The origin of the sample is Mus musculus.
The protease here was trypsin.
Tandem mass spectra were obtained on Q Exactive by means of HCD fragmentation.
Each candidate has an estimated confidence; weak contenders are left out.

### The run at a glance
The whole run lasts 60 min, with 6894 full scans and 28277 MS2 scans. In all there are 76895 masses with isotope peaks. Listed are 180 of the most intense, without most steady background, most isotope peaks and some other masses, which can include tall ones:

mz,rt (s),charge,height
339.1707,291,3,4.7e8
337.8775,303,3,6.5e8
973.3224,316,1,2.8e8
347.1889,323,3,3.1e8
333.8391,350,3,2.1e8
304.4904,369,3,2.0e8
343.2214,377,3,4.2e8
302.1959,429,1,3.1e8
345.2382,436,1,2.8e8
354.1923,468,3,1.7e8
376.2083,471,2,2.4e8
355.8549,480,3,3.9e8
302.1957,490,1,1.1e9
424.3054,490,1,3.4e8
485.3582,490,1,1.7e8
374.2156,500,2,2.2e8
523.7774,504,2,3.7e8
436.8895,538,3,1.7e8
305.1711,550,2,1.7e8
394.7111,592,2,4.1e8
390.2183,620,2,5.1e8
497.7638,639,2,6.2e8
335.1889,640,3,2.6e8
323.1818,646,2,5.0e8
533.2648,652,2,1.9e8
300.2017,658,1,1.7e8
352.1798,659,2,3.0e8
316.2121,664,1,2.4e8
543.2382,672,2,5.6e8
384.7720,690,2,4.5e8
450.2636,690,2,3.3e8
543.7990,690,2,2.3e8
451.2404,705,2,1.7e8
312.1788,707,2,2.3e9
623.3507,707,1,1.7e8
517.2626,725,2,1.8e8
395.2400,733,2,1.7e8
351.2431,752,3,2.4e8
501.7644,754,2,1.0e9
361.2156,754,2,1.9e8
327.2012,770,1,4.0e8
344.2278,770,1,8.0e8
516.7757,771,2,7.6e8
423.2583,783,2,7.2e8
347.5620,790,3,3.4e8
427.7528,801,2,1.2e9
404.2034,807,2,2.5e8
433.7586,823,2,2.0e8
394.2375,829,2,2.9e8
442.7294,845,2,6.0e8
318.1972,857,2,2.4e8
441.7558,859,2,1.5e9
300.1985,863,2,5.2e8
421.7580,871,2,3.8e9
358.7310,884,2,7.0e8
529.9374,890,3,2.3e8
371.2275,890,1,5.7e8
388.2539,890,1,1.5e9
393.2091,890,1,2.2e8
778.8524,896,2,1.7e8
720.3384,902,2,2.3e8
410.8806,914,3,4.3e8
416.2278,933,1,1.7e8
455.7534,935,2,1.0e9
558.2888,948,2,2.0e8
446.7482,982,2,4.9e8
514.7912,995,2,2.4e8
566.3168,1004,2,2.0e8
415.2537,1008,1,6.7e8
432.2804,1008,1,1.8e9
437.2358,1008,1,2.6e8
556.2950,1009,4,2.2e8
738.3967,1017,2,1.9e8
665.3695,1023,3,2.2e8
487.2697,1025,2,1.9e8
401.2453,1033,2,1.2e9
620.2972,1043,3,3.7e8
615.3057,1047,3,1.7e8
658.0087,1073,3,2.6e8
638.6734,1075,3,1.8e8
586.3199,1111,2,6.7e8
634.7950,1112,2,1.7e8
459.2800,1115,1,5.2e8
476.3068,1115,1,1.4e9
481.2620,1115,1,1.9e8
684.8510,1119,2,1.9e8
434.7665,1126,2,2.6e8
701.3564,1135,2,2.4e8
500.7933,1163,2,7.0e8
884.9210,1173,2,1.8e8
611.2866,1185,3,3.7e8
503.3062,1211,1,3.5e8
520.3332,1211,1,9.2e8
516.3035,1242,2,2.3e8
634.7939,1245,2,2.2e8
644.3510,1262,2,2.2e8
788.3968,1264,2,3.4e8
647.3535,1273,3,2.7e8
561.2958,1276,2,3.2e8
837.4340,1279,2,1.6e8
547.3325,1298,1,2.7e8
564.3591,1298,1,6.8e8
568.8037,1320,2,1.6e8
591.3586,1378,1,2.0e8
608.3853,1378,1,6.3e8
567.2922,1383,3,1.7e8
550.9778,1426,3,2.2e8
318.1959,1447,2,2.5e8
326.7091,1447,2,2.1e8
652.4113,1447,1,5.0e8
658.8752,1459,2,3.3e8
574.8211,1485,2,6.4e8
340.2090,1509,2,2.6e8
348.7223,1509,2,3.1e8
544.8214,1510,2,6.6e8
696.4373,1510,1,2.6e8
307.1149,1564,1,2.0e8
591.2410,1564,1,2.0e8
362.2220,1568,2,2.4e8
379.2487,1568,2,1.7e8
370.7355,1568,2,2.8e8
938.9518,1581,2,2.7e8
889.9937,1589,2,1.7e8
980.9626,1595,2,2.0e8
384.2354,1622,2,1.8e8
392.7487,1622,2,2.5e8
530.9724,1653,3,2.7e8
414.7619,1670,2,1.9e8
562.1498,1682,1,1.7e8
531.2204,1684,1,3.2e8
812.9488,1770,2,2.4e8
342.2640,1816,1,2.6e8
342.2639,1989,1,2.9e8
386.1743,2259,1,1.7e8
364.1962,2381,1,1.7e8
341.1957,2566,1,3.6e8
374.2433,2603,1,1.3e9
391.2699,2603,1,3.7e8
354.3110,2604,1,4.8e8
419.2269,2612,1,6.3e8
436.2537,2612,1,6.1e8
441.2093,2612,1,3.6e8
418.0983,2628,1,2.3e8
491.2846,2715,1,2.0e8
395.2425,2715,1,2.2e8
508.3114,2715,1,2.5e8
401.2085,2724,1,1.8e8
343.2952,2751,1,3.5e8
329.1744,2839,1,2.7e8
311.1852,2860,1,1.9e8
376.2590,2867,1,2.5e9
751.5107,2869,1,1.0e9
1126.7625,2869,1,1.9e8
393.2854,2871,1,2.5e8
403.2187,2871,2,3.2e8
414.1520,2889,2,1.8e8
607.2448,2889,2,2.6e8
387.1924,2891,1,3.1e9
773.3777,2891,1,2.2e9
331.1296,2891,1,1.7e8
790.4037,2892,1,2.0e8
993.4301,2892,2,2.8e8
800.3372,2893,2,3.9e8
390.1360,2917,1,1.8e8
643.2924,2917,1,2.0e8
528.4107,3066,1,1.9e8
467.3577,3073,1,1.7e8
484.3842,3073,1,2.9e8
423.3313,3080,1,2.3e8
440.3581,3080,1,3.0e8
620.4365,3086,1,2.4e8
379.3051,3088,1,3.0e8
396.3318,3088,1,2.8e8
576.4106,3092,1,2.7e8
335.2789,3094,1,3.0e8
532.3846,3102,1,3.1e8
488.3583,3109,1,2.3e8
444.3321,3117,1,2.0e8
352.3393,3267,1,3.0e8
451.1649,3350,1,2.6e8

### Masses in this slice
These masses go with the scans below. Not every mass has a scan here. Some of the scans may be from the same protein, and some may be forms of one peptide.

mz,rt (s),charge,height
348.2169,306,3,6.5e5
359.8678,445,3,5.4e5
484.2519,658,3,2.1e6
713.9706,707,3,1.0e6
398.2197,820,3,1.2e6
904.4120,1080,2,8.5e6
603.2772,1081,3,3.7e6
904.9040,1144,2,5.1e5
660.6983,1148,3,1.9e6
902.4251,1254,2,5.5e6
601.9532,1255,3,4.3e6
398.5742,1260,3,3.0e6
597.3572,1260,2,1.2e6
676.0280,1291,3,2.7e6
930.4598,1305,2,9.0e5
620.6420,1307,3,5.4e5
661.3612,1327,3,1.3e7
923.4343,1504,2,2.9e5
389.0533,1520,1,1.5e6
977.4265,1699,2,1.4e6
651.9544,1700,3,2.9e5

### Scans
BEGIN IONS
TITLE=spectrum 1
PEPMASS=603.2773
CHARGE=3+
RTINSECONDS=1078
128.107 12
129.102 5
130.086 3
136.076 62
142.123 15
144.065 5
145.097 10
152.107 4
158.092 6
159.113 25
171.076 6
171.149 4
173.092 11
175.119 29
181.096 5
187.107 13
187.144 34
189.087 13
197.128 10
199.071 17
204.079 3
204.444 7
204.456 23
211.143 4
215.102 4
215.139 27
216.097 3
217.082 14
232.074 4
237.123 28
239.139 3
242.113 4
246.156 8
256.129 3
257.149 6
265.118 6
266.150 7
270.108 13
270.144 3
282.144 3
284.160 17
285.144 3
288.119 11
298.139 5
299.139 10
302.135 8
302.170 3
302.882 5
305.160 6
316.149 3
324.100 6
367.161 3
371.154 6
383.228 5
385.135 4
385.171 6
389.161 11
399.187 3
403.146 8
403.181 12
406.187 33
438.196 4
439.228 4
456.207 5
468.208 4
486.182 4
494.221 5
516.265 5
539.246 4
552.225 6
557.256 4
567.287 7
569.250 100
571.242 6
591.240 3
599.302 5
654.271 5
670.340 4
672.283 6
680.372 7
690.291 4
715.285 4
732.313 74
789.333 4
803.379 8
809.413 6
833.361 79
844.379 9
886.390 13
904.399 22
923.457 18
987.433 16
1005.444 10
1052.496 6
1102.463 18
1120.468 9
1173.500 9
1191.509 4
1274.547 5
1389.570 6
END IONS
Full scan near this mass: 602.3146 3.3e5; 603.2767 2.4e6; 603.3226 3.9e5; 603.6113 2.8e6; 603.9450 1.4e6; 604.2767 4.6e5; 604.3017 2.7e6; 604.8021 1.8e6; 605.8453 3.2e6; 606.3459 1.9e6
Candidate sequences:
  ITSVDTADTATYYC(cam)AR: high, 99%
Peak assignments: 136.076 (Y immonium); 145.097 (internal TA-CO); 158.092 (y1-NH3); 159.113 (internal SV-CO); 171.076 (internal TS-H2O); 173.092 (internal TA); 175.119 (y1); 187.107 (internal SV); 187.144 (a2); 189.087 (internal TS); 197.128 (b2-H2O); 199.071 (internal DT-H2O); 204.079 (internal C(cam)A-CO); 215.102 (internal VD); 215.139 (b2); 217.082 (internal DT); 232.074 (internal C(cam)A); 237.123 (internal TY-CO); 246.156 (y2); 265.118 (internal TY); 270.108 (internal DTA-H2O); 284.160 (b3-H2O); 288.119 (internal DTA); 298.139 (internal VDT-H2O); 302.135 (internal SVD); 302.170 (b3); 316.149 (internal VDT); 324.100 (internal YC(cam)); 383.228 (b4-H2O); 389.161 (y3-NH3); 403.146 (internal DTAD); 403.181 (internal TSVD); 406.187 (y3); 494.221 (y8-H2O^2); 516.265 (b5); 552.225 (y4-NH3); 569.250 (y4); 599.302 (b6-H2O); 670.340 (b7-H2O); 715.285 (y5-NH3); 732.313 (y5); 803.379 (b8); 833.361 (y6); 886.390 (y7-H2O); 904.399 (y7); 987.433 (y8-H2O); 1005.444 (y8); 1102.463 (y9-H2O); 1120.468 (y9); 1173.500 (y10-H2O); 1191.509 (y10); 1274.547 (y11-H2O); 1389.570 (y12-H2O)

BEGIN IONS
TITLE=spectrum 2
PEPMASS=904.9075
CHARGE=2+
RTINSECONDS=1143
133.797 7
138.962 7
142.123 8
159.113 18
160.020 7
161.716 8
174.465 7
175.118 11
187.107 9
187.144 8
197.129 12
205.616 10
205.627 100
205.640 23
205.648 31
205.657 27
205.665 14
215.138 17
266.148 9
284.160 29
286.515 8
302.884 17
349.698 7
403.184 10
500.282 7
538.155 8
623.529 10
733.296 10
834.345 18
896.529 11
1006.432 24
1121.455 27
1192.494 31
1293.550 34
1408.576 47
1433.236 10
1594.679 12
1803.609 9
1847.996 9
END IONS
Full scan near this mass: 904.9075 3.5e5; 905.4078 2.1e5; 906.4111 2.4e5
Candidate sequences: unassigned

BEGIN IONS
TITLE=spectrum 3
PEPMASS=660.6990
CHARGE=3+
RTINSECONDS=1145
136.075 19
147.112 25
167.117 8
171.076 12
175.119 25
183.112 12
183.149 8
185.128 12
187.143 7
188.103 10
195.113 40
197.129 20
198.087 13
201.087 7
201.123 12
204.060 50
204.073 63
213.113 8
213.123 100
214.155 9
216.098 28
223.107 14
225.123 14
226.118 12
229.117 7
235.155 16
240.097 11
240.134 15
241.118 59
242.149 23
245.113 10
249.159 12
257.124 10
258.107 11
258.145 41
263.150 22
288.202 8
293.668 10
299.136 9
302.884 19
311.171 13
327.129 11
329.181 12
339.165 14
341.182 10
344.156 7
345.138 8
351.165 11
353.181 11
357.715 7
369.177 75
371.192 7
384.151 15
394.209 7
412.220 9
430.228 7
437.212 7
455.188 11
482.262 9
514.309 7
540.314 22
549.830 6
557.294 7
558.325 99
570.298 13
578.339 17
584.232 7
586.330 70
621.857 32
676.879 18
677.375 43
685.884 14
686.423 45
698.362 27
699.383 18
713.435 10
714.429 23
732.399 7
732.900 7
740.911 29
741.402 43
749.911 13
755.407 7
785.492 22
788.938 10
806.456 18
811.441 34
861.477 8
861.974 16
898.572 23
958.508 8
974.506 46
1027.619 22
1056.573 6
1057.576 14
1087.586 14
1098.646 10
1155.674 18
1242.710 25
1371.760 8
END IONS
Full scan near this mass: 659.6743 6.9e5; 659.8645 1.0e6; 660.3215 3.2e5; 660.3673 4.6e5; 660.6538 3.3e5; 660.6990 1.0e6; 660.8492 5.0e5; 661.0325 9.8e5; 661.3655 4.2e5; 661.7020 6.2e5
Candidate sequences:
  (+26)-DVQLQQSGAELVKPGASVK: medium, 75%
Peak assignments: 147.112 (y1); 188.103 (internal QS-CO); 198.087 (internal QS-H2O); 201.087 (internal AE); 213.123 (a2); 214.155 (internal QL-CO); 216.098 (internal QS); 223.107 (b2-H2O); 226.118 (internal PGA); 240.097 (internal GAE-H2O); 240.134 (internal ASV-H2O); 241.118 (b2); 242.149 (internal QL); 257.124 (internal QQ); 258.107 (internal GAE); 258.145 (internal ASV); 341.182 (a3); 344.156 (internal QQS); 345.138 (internal SGAE); 351.165 (b3-H2O); 369.177 (b3); 371.192 (internal GAEL); 412.220 (internal PGASV); 482.262 (b4); 514.309 (y10^2); 540.314 (y6-H2O); 549.830 (y11^2); 558.325 (y6); 578.339 (y12^2); 621.857 (y13^2); 676.879 (y14-H2O^2); 677.375 (y14-NH3^2); 685.884 (y14^2); 686.423 (y7); 740.911 (y15-H2O^2); 741.402 (y15-NH3^2); 749.911 (y15^2); 785.492 (y8); 806.456 (y16^2); 861.477 (y17-H2O^2); 861.974 (y17-NH3^2); 898.572 (y9); 1027.619 (y10); 1098.646 (y11); 1155.674 (y12); 1242.710 (y13)

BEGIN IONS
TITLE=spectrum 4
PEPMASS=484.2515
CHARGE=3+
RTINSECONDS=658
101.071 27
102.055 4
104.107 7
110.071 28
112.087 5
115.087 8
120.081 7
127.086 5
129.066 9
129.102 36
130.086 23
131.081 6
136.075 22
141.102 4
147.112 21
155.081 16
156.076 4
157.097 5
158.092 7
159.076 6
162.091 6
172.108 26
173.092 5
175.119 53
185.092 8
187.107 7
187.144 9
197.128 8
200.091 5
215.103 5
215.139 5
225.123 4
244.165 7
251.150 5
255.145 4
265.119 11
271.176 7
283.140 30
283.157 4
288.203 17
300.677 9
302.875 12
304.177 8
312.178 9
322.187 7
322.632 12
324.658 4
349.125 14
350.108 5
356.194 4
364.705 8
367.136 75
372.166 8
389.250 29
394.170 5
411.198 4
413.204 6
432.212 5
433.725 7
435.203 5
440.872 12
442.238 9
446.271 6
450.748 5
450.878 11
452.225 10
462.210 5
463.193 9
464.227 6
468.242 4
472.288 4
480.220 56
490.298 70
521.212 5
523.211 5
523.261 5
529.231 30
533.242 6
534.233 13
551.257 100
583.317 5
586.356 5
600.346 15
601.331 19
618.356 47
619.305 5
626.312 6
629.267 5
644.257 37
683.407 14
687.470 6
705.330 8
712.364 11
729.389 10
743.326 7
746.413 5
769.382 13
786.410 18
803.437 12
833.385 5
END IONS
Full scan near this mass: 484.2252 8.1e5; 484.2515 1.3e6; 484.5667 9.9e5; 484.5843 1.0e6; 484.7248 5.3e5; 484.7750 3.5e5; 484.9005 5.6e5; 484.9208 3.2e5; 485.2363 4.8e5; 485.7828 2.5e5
Candidate sequences:
  DNHLAPGQQTTLR: high, 99%
Peak assignments: 101.071 (Q immonium); 110.071 (H immonium); 112.087 (R-NH3 immonium); 127.086 (internal PG-CO); 155.081 (internal PG); 158.092 (y1-NH3); 175.119 (y1); 187.144 (internal TL-CO); 197.128 (internal TL-H2O); 215.139 (internal TL); 251.150 (internal HL); 271.176 (y2-NH3); 283.140 (internal PGQ); 288.203 (y2); 300.677 (y5-H2O^2); 322.187 (internal HLA); 324.658 (b6^2); 349.125 (b3-H2O); 350.108 (b3-NH3); 364.705 (y6-H2O^2); 367.136 (b3); 389.250 (y3); 411.198 (internal PGQQ); 442.238 (y8-NH3^2); 450.748 (y8^2); 452.225 (a4); 462.210 (b4-H2O); 463.193 (b4-NH3); 472.288 (y4-H2O); 480.220 (b4); 490.298 (y4); 523.261 (a5); 533.242 (b5-H2O); 534.233 (b5-NH3); 551.257 (b5); 600.346 (y5-H2O); 601.331 (y5-NH3); 618.356 (y5); 705.330 (b7); 729.389 (y6-NH3); 746.413 (y6); 786.410 (y7-NH3); 803.437 (y7); 833.385 (b8)

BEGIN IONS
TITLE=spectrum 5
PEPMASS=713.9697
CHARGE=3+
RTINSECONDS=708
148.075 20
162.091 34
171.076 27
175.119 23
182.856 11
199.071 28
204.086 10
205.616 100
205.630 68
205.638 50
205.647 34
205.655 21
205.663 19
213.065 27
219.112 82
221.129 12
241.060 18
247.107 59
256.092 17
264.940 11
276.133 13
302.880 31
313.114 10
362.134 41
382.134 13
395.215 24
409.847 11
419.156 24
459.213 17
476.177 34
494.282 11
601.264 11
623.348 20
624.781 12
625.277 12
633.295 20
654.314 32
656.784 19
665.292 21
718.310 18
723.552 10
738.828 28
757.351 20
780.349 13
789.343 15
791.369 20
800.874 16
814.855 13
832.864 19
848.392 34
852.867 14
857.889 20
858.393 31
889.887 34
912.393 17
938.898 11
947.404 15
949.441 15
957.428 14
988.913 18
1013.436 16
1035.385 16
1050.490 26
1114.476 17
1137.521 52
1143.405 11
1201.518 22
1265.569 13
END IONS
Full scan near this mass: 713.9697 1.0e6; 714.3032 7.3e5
Candidate sequences:
  (+26)-YGDGGSTFQSTTGHC(cam)VHM(ox)R: fairly high, 85%
Peak assignments: 162.091 (a1); 175.119 (y1); 219.112 (a2); 247.107 (b2); 362.134 (b3); 395.215 (y3-CH4SO); 419.156 (b4); 459.213 (y3); 476.177 (b5); 494.282 (y4-CH4SO); 601.264 (y10^2); 633.295 (y11-CH4SO^2); 654.314 (y5-CH4SO); 656.784 (y11-NH3^2); 665.292 (y11^2); 718.310 (y5); 738.828 (y12^2); 757.351 (y13-CH4SO^2); 780.349 (y13-H2O^2); 789.343 (y13^2); 791.369 (y6-CH4SO); 832.864 (y14^2); 848.392 (y7-CH4SO); 852.867 (y15-NH3^2); 857.889 (y16-CH4SO^2); 858.393 (y16-CH4SO^2 13C); 889.887 (y16^2); 912.393 (y7); 947.404 (y17^2); 949.441 (y8-CH4SO); 1013.436 (y8); 1050.490 (y9-CH4SO); 1114.476 (y9); 1137.521 (y10-CH4SO); 1201.518 (y10)

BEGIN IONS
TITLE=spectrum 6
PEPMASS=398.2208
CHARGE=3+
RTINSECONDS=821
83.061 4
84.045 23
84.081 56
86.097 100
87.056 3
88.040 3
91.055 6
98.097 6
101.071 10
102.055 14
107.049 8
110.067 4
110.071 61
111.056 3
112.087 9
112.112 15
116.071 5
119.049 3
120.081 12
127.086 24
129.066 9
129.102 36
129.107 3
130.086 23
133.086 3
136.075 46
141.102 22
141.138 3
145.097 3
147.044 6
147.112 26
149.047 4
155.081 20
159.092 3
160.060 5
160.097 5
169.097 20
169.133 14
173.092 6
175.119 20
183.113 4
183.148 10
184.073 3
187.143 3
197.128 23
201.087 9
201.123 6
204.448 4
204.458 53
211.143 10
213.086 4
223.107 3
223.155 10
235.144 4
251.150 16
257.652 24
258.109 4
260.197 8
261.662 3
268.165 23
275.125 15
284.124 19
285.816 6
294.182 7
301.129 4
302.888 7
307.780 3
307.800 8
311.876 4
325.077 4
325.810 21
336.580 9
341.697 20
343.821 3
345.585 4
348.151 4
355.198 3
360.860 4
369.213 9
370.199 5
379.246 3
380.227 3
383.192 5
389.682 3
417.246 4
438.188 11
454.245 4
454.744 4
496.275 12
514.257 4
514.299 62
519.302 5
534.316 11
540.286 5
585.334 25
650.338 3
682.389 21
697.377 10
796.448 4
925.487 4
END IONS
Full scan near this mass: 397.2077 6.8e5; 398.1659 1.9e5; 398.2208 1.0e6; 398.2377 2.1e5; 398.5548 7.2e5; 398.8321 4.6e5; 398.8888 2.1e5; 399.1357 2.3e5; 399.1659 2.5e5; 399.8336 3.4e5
Candidate sequences:
  (+26)-IGAEVYHHLK: medium, 70%
Peak assignments: 84.045 (E-H2O immonium); 84.081 (K-NH3 immonium); 86.097 (L/I immonium); 102.055 (E immonium); 110.071 (H immonium); 112.112 (a1); 129.102 (y1-H2O); 130.086 (y1-NH3); 136.075 (Y immonium); 147.112 (y1); 169.133 (a2); 197.128 (b2); 258.109 (internal GAE); 260.197 (y2); 268.165 (b3); 379.246 (y3-H2O); 380.227 (y3-NH3); 438.188 (internal YHH); 454.245 (y7-H2O^2); 454.744 (y7-H2O^2 13C); 496.275 (b5); 534.316 (y4); 697.377 (y5); 796.448 (y6); 925.487 (y7)

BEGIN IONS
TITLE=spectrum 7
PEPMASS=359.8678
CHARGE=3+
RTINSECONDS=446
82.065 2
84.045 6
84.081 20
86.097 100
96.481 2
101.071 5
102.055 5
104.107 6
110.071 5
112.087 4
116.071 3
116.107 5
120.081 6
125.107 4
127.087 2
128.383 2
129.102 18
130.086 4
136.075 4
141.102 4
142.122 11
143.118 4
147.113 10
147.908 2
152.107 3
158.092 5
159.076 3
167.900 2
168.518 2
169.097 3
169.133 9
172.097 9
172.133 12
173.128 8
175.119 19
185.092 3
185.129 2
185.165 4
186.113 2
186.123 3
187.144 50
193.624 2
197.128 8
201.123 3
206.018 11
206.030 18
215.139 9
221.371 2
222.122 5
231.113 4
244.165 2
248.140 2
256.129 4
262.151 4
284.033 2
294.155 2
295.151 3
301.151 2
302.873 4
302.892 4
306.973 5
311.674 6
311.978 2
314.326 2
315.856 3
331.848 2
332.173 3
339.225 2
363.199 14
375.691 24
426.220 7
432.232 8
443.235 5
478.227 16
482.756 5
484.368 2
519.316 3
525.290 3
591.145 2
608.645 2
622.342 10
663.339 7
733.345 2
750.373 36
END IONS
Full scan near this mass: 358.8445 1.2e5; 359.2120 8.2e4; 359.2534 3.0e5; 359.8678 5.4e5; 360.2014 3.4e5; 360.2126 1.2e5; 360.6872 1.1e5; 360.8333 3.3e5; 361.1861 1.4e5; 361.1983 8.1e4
Candidate sequences:
  LTISK(cam)DTSR: medium, 75%
Peak assignments: 86.097 (L/I immonium); 112.087 (R-NH3 immonium); 158.092 (y1-NH3); 173.128 (internal IS-CO); 175.119 (y1); 187.144 (a2); 197.128 (b2-H2O); 201.123 (internal IS); 215.139 (b2); 262.151 (y2); 301.151 (internal K(cam)D); 332.173 (y5^2); 363.199 (y3); 375.691 (y6^2); 432.232 (y7^2); 443.235 (b8-H2O^2); 478.227 (y4); 482.756 (y8^2); 663.339 (y5); 733.345 (y6-NH3); 750.373 (y6)

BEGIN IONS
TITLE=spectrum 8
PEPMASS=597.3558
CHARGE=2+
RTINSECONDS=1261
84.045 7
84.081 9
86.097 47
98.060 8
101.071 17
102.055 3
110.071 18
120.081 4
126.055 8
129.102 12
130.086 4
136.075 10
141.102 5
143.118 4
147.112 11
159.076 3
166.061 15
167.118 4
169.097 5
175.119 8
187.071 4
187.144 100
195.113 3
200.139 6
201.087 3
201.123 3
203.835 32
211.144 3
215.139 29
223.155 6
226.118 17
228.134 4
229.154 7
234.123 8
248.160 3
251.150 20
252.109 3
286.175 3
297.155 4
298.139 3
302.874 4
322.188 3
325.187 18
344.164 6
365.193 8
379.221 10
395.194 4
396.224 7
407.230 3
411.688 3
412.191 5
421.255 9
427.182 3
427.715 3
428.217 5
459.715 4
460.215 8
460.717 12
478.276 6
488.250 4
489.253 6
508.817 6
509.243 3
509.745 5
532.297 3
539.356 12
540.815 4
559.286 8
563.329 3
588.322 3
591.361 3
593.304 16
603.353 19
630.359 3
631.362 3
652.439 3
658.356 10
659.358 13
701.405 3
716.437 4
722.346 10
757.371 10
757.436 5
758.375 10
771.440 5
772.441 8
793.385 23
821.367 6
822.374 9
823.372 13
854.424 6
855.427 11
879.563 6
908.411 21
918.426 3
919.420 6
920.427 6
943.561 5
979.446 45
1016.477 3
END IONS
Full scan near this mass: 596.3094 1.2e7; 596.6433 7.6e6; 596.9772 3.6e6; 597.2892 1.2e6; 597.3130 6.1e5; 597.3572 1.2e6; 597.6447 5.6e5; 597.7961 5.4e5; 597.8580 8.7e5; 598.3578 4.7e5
Candidate sequences:
  IHNLIPVM(ox)LK: high, 99%
Peak assignments: 84.081 (K-NH3 immonium); 86.097 (L/I immonium); 110.071 (H immonium); 129.102 (y1-H2O); 130.086 (y1-NH3); 147.112 (y1); 223.155 (a2); 251.150 (b2); 365.193 (b3); 407.230 (y3); 478.276 (b4); 508.817 (y9-CH4SO^2); 532.297 (y9-NH3^2); 539.356 (y5-CH4SO); 540.815 (y9^2); 591.361 (b5); 603.353 (y5); 652.439 (y6-CH4SO); 716.437 (y6); 879.563 (y8-CH4SO); 943.561 (y8)
Probable second peptide in the scan: APQVYVLPPPAEEM(ox)TK [z=3] - 169.097 (b2); 248.160 (y2); 297.155 (b3); 395.194 (y3); 396.224 (b4); 559.286 (b5); 658.356 (b6); 771.440 (b7); 821.367 (y7); 918.426 (y8)

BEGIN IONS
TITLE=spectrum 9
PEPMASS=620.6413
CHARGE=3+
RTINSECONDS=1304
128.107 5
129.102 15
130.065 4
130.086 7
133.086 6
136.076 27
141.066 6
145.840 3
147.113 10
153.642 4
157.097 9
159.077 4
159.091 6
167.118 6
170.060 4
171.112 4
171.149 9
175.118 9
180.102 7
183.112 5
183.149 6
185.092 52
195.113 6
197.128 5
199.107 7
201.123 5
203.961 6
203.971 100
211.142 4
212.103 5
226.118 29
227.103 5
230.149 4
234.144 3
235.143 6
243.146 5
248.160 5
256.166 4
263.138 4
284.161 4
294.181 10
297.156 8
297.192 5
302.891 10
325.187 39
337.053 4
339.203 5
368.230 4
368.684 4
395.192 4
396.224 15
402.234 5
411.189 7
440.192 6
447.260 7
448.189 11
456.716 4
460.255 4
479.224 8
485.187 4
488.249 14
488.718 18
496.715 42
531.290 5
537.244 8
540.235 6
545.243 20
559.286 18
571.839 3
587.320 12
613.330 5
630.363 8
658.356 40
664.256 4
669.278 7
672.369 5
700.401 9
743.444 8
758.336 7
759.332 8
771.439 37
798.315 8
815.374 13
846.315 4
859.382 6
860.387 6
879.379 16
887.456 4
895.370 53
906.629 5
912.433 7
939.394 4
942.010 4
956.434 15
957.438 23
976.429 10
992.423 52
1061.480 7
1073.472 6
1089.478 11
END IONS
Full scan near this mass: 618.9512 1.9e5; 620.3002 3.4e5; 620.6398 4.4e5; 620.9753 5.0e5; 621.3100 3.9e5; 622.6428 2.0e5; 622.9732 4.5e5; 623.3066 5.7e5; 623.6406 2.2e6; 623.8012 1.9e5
Candidate sequences:
  APQVYVLPPPEEEM(diox)TK: fairly high, 90%
Peak assignments: 129.102 (y1-H2O); 130.086 (y1-NH3); 136.076 (Y immonium); 147.113 (y1); 230.149 (y2-H2O); 248.160 (y2); 297.156 (b3); 325.187 (internal PQV); 368.230 (a4); 396.224 (b4); 411.189 (y3); 448.189 (y7^2); 485.187 (internal PEEE); 488.249 (internal PQVY); 496.715 (y8^2); 531.290 (a5); 540.235 (y4); 545.243 (y9^2); 559.286 (b5); 587.320 (internal PQVYV); 630.363 (a6); 658.356 (b6); 669.278 (y5); 700.401 (internal PQVYVL); 743.444 (a7); 771.439 (b7); 798.315 (y6); 895.370 (y7); 992.423 (y8); 1089.478 (y9)

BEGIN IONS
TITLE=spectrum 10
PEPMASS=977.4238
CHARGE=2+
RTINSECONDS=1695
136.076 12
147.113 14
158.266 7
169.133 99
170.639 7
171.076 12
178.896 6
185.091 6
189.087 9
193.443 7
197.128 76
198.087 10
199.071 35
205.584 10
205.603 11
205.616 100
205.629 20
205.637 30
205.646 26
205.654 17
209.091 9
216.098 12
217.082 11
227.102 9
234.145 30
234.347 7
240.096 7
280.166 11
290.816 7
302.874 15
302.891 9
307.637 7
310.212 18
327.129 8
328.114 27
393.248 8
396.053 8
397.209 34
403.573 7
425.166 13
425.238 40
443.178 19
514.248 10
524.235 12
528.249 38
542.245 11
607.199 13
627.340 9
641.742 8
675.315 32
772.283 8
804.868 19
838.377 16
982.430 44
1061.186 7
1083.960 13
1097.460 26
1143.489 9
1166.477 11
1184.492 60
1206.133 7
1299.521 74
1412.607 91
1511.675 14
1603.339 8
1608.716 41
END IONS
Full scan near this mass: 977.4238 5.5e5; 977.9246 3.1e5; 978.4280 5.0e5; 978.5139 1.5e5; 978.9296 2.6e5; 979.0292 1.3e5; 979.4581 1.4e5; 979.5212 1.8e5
Candidate sequences:
  N(deam)TEPVLDSDGSYFMYSK: high, 98%
Peak assignments: 136.076 (Y immonium); 147.113 (y1); 169.133 (internal PV-CO); 189.087 (a2); 197.128 (internal PV); 199.071 (b2-H2O); 209.091 (internal EP-H2O); 217.082 (b2); 227.102 (internal EP); 234.145 (y2); 310.212 (internal PVL); 328.114 (b3-H2O); 397.209 (y3); 425.166 (b4-H2O); 425.238 (internal PVLD); 443.178 (b4); 514.248 (a5); 524.235 (b5-H2O); 528.249 (y4); 542.245 (b5); 641.742 (y11-NH3^2); 675.315 (y5); 804.868 (y14^2); 838.377 (y6); 982.430 (y8); 1097.460 (y9); 1166.477 (y10-H2O); 1184.492 (y10); 1299.521 (y11); 1412.607 (y12); 1511.675 (y13); 1608.716 (y14)

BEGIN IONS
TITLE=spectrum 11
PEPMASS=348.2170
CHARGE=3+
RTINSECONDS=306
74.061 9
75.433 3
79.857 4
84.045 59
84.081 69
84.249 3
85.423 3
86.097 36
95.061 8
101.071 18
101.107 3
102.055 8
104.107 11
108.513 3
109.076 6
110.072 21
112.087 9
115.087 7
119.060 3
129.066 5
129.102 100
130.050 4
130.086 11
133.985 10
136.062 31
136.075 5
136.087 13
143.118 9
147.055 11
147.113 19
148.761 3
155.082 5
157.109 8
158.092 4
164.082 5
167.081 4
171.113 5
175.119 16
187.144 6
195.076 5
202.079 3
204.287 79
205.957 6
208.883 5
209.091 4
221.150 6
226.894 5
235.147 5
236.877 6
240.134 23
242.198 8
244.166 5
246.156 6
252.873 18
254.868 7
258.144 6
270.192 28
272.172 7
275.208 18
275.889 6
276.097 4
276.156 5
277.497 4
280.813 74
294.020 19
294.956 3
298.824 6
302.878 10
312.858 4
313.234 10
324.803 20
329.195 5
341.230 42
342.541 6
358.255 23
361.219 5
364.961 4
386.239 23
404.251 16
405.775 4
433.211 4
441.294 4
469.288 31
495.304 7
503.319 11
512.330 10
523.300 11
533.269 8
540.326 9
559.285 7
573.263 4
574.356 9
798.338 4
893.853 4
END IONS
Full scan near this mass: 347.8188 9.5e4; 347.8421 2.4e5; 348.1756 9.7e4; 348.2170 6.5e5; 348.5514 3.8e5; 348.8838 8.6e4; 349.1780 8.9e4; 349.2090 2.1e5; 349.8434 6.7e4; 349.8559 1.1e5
Candidate sequences:
  RIAQAVEKK: high, 99%
Peak assignments: 74.061 (y1^2); 84.045 (E-H2O immonium); 84.081 (K-NH3 immonium); 86.097 (L/I immonium); 101.071 (Q immonium); 101.107 (K immonium); 102.055 (E immonium); 112.087 (R-NH3 immonium); 129.102 (y1-H2O); 130.086 (y1-NH3); 147.113 (y1); 235.147 (b4^2); 242.198 (a2); 270.192 (b2); 275.208 (y2); 313.234 (a3); 341.230 (b3); 342.541 (precursor-NH3^3); 386.239 (y3-H2O); 404.251 (y3); 441.294 (a4); 469.288 (b4); 503.319 (y4); 512.330 (a5); 523.300 (b5-NH3); 540.326 (b5); 574.356 (y5)

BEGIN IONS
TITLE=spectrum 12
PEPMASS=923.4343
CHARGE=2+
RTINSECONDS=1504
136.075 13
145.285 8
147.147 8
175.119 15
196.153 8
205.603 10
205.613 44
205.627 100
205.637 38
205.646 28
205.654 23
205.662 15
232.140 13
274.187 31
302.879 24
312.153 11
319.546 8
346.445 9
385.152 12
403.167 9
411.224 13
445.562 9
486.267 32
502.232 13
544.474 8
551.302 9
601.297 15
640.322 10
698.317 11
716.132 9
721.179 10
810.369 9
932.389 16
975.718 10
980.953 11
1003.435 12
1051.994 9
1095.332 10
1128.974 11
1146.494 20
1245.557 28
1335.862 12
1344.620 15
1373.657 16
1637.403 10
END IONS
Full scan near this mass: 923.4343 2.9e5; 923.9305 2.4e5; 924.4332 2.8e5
Candidate sequences:
  (ac)-VTC(cam)VVVDVSEDDPDVR: fairly high, 85%
Peak assignments: 175.119 (y1); 274.187 (y2); 312.153 (internal PDV); 385.152 (b3-H2O); 403.167 (b3); 486.267 (y4); 502.232 (b4); 601.297 (b5); 698.317 (y6-H2O); 932.389 (y8); 1146.494 (y10); 1245.557 (b11); 1344.620 (y12)

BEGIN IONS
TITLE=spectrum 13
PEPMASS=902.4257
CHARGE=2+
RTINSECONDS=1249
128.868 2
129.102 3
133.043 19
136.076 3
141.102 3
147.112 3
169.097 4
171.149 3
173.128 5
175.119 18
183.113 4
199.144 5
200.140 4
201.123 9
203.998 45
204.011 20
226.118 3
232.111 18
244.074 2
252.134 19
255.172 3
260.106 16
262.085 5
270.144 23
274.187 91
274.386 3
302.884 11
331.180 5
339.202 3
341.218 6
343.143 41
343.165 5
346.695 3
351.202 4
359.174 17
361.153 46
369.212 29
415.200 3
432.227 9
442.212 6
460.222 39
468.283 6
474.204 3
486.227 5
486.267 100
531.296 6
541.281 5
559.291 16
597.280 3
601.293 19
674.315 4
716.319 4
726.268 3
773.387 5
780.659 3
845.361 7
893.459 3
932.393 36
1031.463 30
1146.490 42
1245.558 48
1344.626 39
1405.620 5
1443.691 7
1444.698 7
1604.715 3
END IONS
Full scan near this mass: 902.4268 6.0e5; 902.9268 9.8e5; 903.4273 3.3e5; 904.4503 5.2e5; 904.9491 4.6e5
Against scan 12, the neutral mass is about 42.02 Da lighter. Recurring here: that scan's y1, y2, y4, y8, y10 and y12. Moved by the same mass: that scan's b3 to 361.153, b4 to 460.222, b5 to 559.291.
Candidate sequences:
  VTC(cam)VVVDVSEDDPDVR: high, 99%
Peak assignments: 133.043 (C(cam) immonium); 171.149 (internal VV-CO); 173.128 (a2); 175.119 (y1); 183.113 (b2-H2O); 199.144 (internal VV); 201.123 (b2); 232.111 (internal C(cam)V-CO); 244.074 (internal TC(cam)-H2O); 260.106 (internal C(cam)V); 262.085 (internal TC(cam)); 274.187 (y2); 343.143 (b3-H2O); 359.174 (internal C(cam)VV); 361.153 (b3); 432.227 (a4); 442.212 (b4-H2O); 460.222 (b4); 486.267 (y4); 531.296 (a5); 541.281 (b5-H2O); 559.291 (b5); 601.293 (y5); 716.319 (y6); 773.387 (b7); 845.361 (y7); 932.393 (y8); 1031.463 (y9); 1146.490 (y10); 1245.558 (y11); 1344.626 (y12); 1443.691 (y13); 1444.698 (y13 13C)

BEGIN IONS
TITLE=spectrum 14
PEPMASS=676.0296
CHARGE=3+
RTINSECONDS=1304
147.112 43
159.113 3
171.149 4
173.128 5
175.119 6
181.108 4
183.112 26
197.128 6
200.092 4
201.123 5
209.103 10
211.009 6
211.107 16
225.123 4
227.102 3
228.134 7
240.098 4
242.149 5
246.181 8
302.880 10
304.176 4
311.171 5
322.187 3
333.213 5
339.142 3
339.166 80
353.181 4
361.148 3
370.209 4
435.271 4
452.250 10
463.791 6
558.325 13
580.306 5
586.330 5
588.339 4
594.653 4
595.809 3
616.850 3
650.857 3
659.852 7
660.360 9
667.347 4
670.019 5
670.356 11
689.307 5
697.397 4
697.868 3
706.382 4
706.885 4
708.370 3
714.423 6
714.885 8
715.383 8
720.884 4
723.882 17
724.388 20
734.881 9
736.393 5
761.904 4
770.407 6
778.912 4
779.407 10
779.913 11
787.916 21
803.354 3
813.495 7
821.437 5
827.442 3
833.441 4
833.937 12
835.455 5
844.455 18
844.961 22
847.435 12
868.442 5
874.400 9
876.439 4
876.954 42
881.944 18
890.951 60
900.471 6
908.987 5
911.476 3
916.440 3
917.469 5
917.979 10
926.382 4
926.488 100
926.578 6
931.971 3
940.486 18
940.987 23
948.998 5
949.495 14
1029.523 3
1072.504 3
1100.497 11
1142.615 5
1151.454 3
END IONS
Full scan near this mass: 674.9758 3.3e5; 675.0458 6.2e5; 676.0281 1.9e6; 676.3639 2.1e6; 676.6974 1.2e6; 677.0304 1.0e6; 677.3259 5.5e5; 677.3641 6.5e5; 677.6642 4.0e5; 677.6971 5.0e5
Candidate sequences:
  Q(deam)VQLQQSDAELVKPGASVK: low, 50%
  QVQ(deam)LQQSDAELVKPGASVK: very low, 25%
  QVQLQ(deam)QSDAELVKPGASVK: very low, 5%
Peak assignments for the leading candidate: 147.112 (y1); 201.123 (a2); 211.107 (b2-H2O); 246.181 (y2); 333.213 (y3); 339.166 (b3-H2O); 370.209 (internal QLQ); 452.250 (b4-H2O); 558.325 (y6); 580.306 (b5-H2O); 650.857 (y13^2); 670.019 (precursor-H2O^3); 670.356 (precursor-NH3^3); 706.382 (y14-NH3^2); 706.885 (y14-NH3^2 13C); 708.370 (b6-H2O); 714.885 (y14^2); 715.383 (y14^2 13C); 734.881 (b13^2); 770.407 (y15-NH3^2); 778.912 (y15^2); 835.455 (y16^2); 847.435 (b16^2); 881.944 (b17-H2O^2); 890.951 (b17^2); 931.971 (b18-NH3^2); 940.486 (b18^2); 940.987 (b18^2 13C)

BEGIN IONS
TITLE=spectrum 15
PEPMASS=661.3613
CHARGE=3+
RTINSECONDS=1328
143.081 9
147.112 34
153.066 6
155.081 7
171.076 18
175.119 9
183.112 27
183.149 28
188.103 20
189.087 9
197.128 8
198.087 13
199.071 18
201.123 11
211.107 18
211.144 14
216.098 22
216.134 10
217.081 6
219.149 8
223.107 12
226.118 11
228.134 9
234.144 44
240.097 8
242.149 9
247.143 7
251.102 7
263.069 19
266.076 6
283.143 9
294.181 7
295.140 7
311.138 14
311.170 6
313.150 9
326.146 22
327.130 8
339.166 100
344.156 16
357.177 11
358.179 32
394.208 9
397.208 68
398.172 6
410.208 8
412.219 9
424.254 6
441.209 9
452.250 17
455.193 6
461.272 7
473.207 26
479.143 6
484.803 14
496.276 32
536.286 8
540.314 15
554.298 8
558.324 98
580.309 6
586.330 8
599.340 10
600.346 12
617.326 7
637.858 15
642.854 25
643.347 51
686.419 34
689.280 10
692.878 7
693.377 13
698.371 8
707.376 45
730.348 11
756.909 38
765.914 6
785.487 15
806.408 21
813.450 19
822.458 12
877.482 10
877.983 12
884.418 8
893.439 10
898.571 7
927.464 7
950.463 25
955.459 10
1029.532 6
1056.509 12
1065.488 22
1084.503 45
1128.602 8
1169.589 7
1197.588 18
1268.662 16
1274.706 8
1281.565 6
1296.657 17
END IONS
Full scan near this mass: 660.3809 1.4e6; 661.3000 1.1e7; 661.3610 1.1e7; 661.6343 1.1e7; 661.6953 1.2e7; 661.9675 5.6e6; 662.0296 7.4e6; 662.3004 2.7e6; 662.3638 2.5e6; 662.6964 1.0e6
Candidate sequences:
  (fo)-DVQLQQSGAELVKPGASVK: very low, 20%
  DVQLQQS(fo)GAELVKPGASVK: very low, 15%
Peak assignments for the leading candidate: 147.112 (y1); 461.272 (y5); 540.314 (y6-H2O); 558.324 (y6); 686.419 (y7); 785.487 (y8); 884.418 (b8); 898.571 (y9); 955.459 (b9); 1084.503 (b10); 1169.589 (a11); 1197.588 (b11); 1296.657 (b12)

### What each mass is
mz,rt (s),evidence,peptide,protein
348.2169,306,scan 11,RIAQAVEKK,Eno3
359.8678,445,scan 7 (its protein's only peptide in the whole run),LTISK(cam)DTSR (uncertain),"Ighv8-12, if the peptide is right (rests on one peptide)"
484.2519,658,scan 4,DNHLAPGQQTTLR,C3
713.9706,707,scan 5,(+26)-YGDGGSTFQSTTGHC(cam)VHM(ox)R,Hnrnph1
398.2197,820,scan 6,(+26)-IGAEVYHHLK (uncertain),"Eno3, if the peptide is right"
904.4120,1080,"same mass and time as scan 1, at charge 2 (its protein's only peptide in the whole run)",ITSVDTADTATYYC(cam)AR,Ighv8-12 (rests on one peptide)
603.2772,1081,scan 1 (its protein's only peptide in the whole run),ITSVDTADTATYYC(cam)AR,Ighv8-12 (rests on one peptide)
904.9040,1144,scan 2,no label,-
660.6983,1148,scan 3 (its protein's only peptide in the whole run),(+26)-DVQLQQSGAELVKPGASVK (uncertain),"Fd (A2NXE9), if the peptide is right (rests on one peptide)"
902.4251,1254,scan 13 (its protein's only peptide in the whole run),VTC(cam)VVVDVSEDDPDVR,MAb 110 heavy chain (A0A0F7QZE4) (rests on one peptide)
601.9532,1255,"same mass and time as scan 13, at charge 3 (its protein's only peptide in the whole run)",VTC(cam)VVVDVSEDDPDVR,MAb 110 heavy chain (A0A0F7QZE4) (rests on one peptide)
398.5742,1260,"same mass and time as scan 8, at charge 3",IHNLIPVM(ox)LK,Coq8a
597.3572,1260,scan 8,IHNLIPVM(ox)LK,Coq8a
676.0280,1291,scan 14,Q(deam)VQLQQSDAELVKPGASVK (site uncertain),Ighv1-78
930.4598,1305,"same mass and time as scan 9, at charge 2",APQVYVLPPPEEEM(diox)TK,Ighg2a (or a close relative)
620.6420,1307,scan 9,APQVYVLPPPEEEM(diox)TK,Ighg2a (or a close relative)
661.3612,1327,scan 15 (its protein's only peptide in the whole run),(fo)-DVQLQQSGAELVKPGASVK (only a guess),"Fd (A2NXE9), if the peptide is right (rests on one peptide)"
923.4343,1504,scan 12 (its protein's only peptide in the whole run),(ac)-VTC(cam)VVVDVSEDDPDVR,MAb 110 heavy chain (A0A0F7QZE4) (rests on one peptide)
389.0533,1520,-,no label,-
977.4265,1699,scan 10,N(deam)TEPVLDSDGSYFMYSK,Ighg2a (or a close relative)
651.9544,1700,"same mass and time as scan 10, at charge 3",N(deam)TEPVLDSDGSYFMYSK,Ighg2a (or a close relative)

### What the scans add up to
- Scans 9 and 10: 2 peptides of Immunoglobulin heavy constant gamma 2A (Ighg2a, P01865). These scans cover residues 227-242 and 275-291 of its 398 residues. Each could also come from a close relative.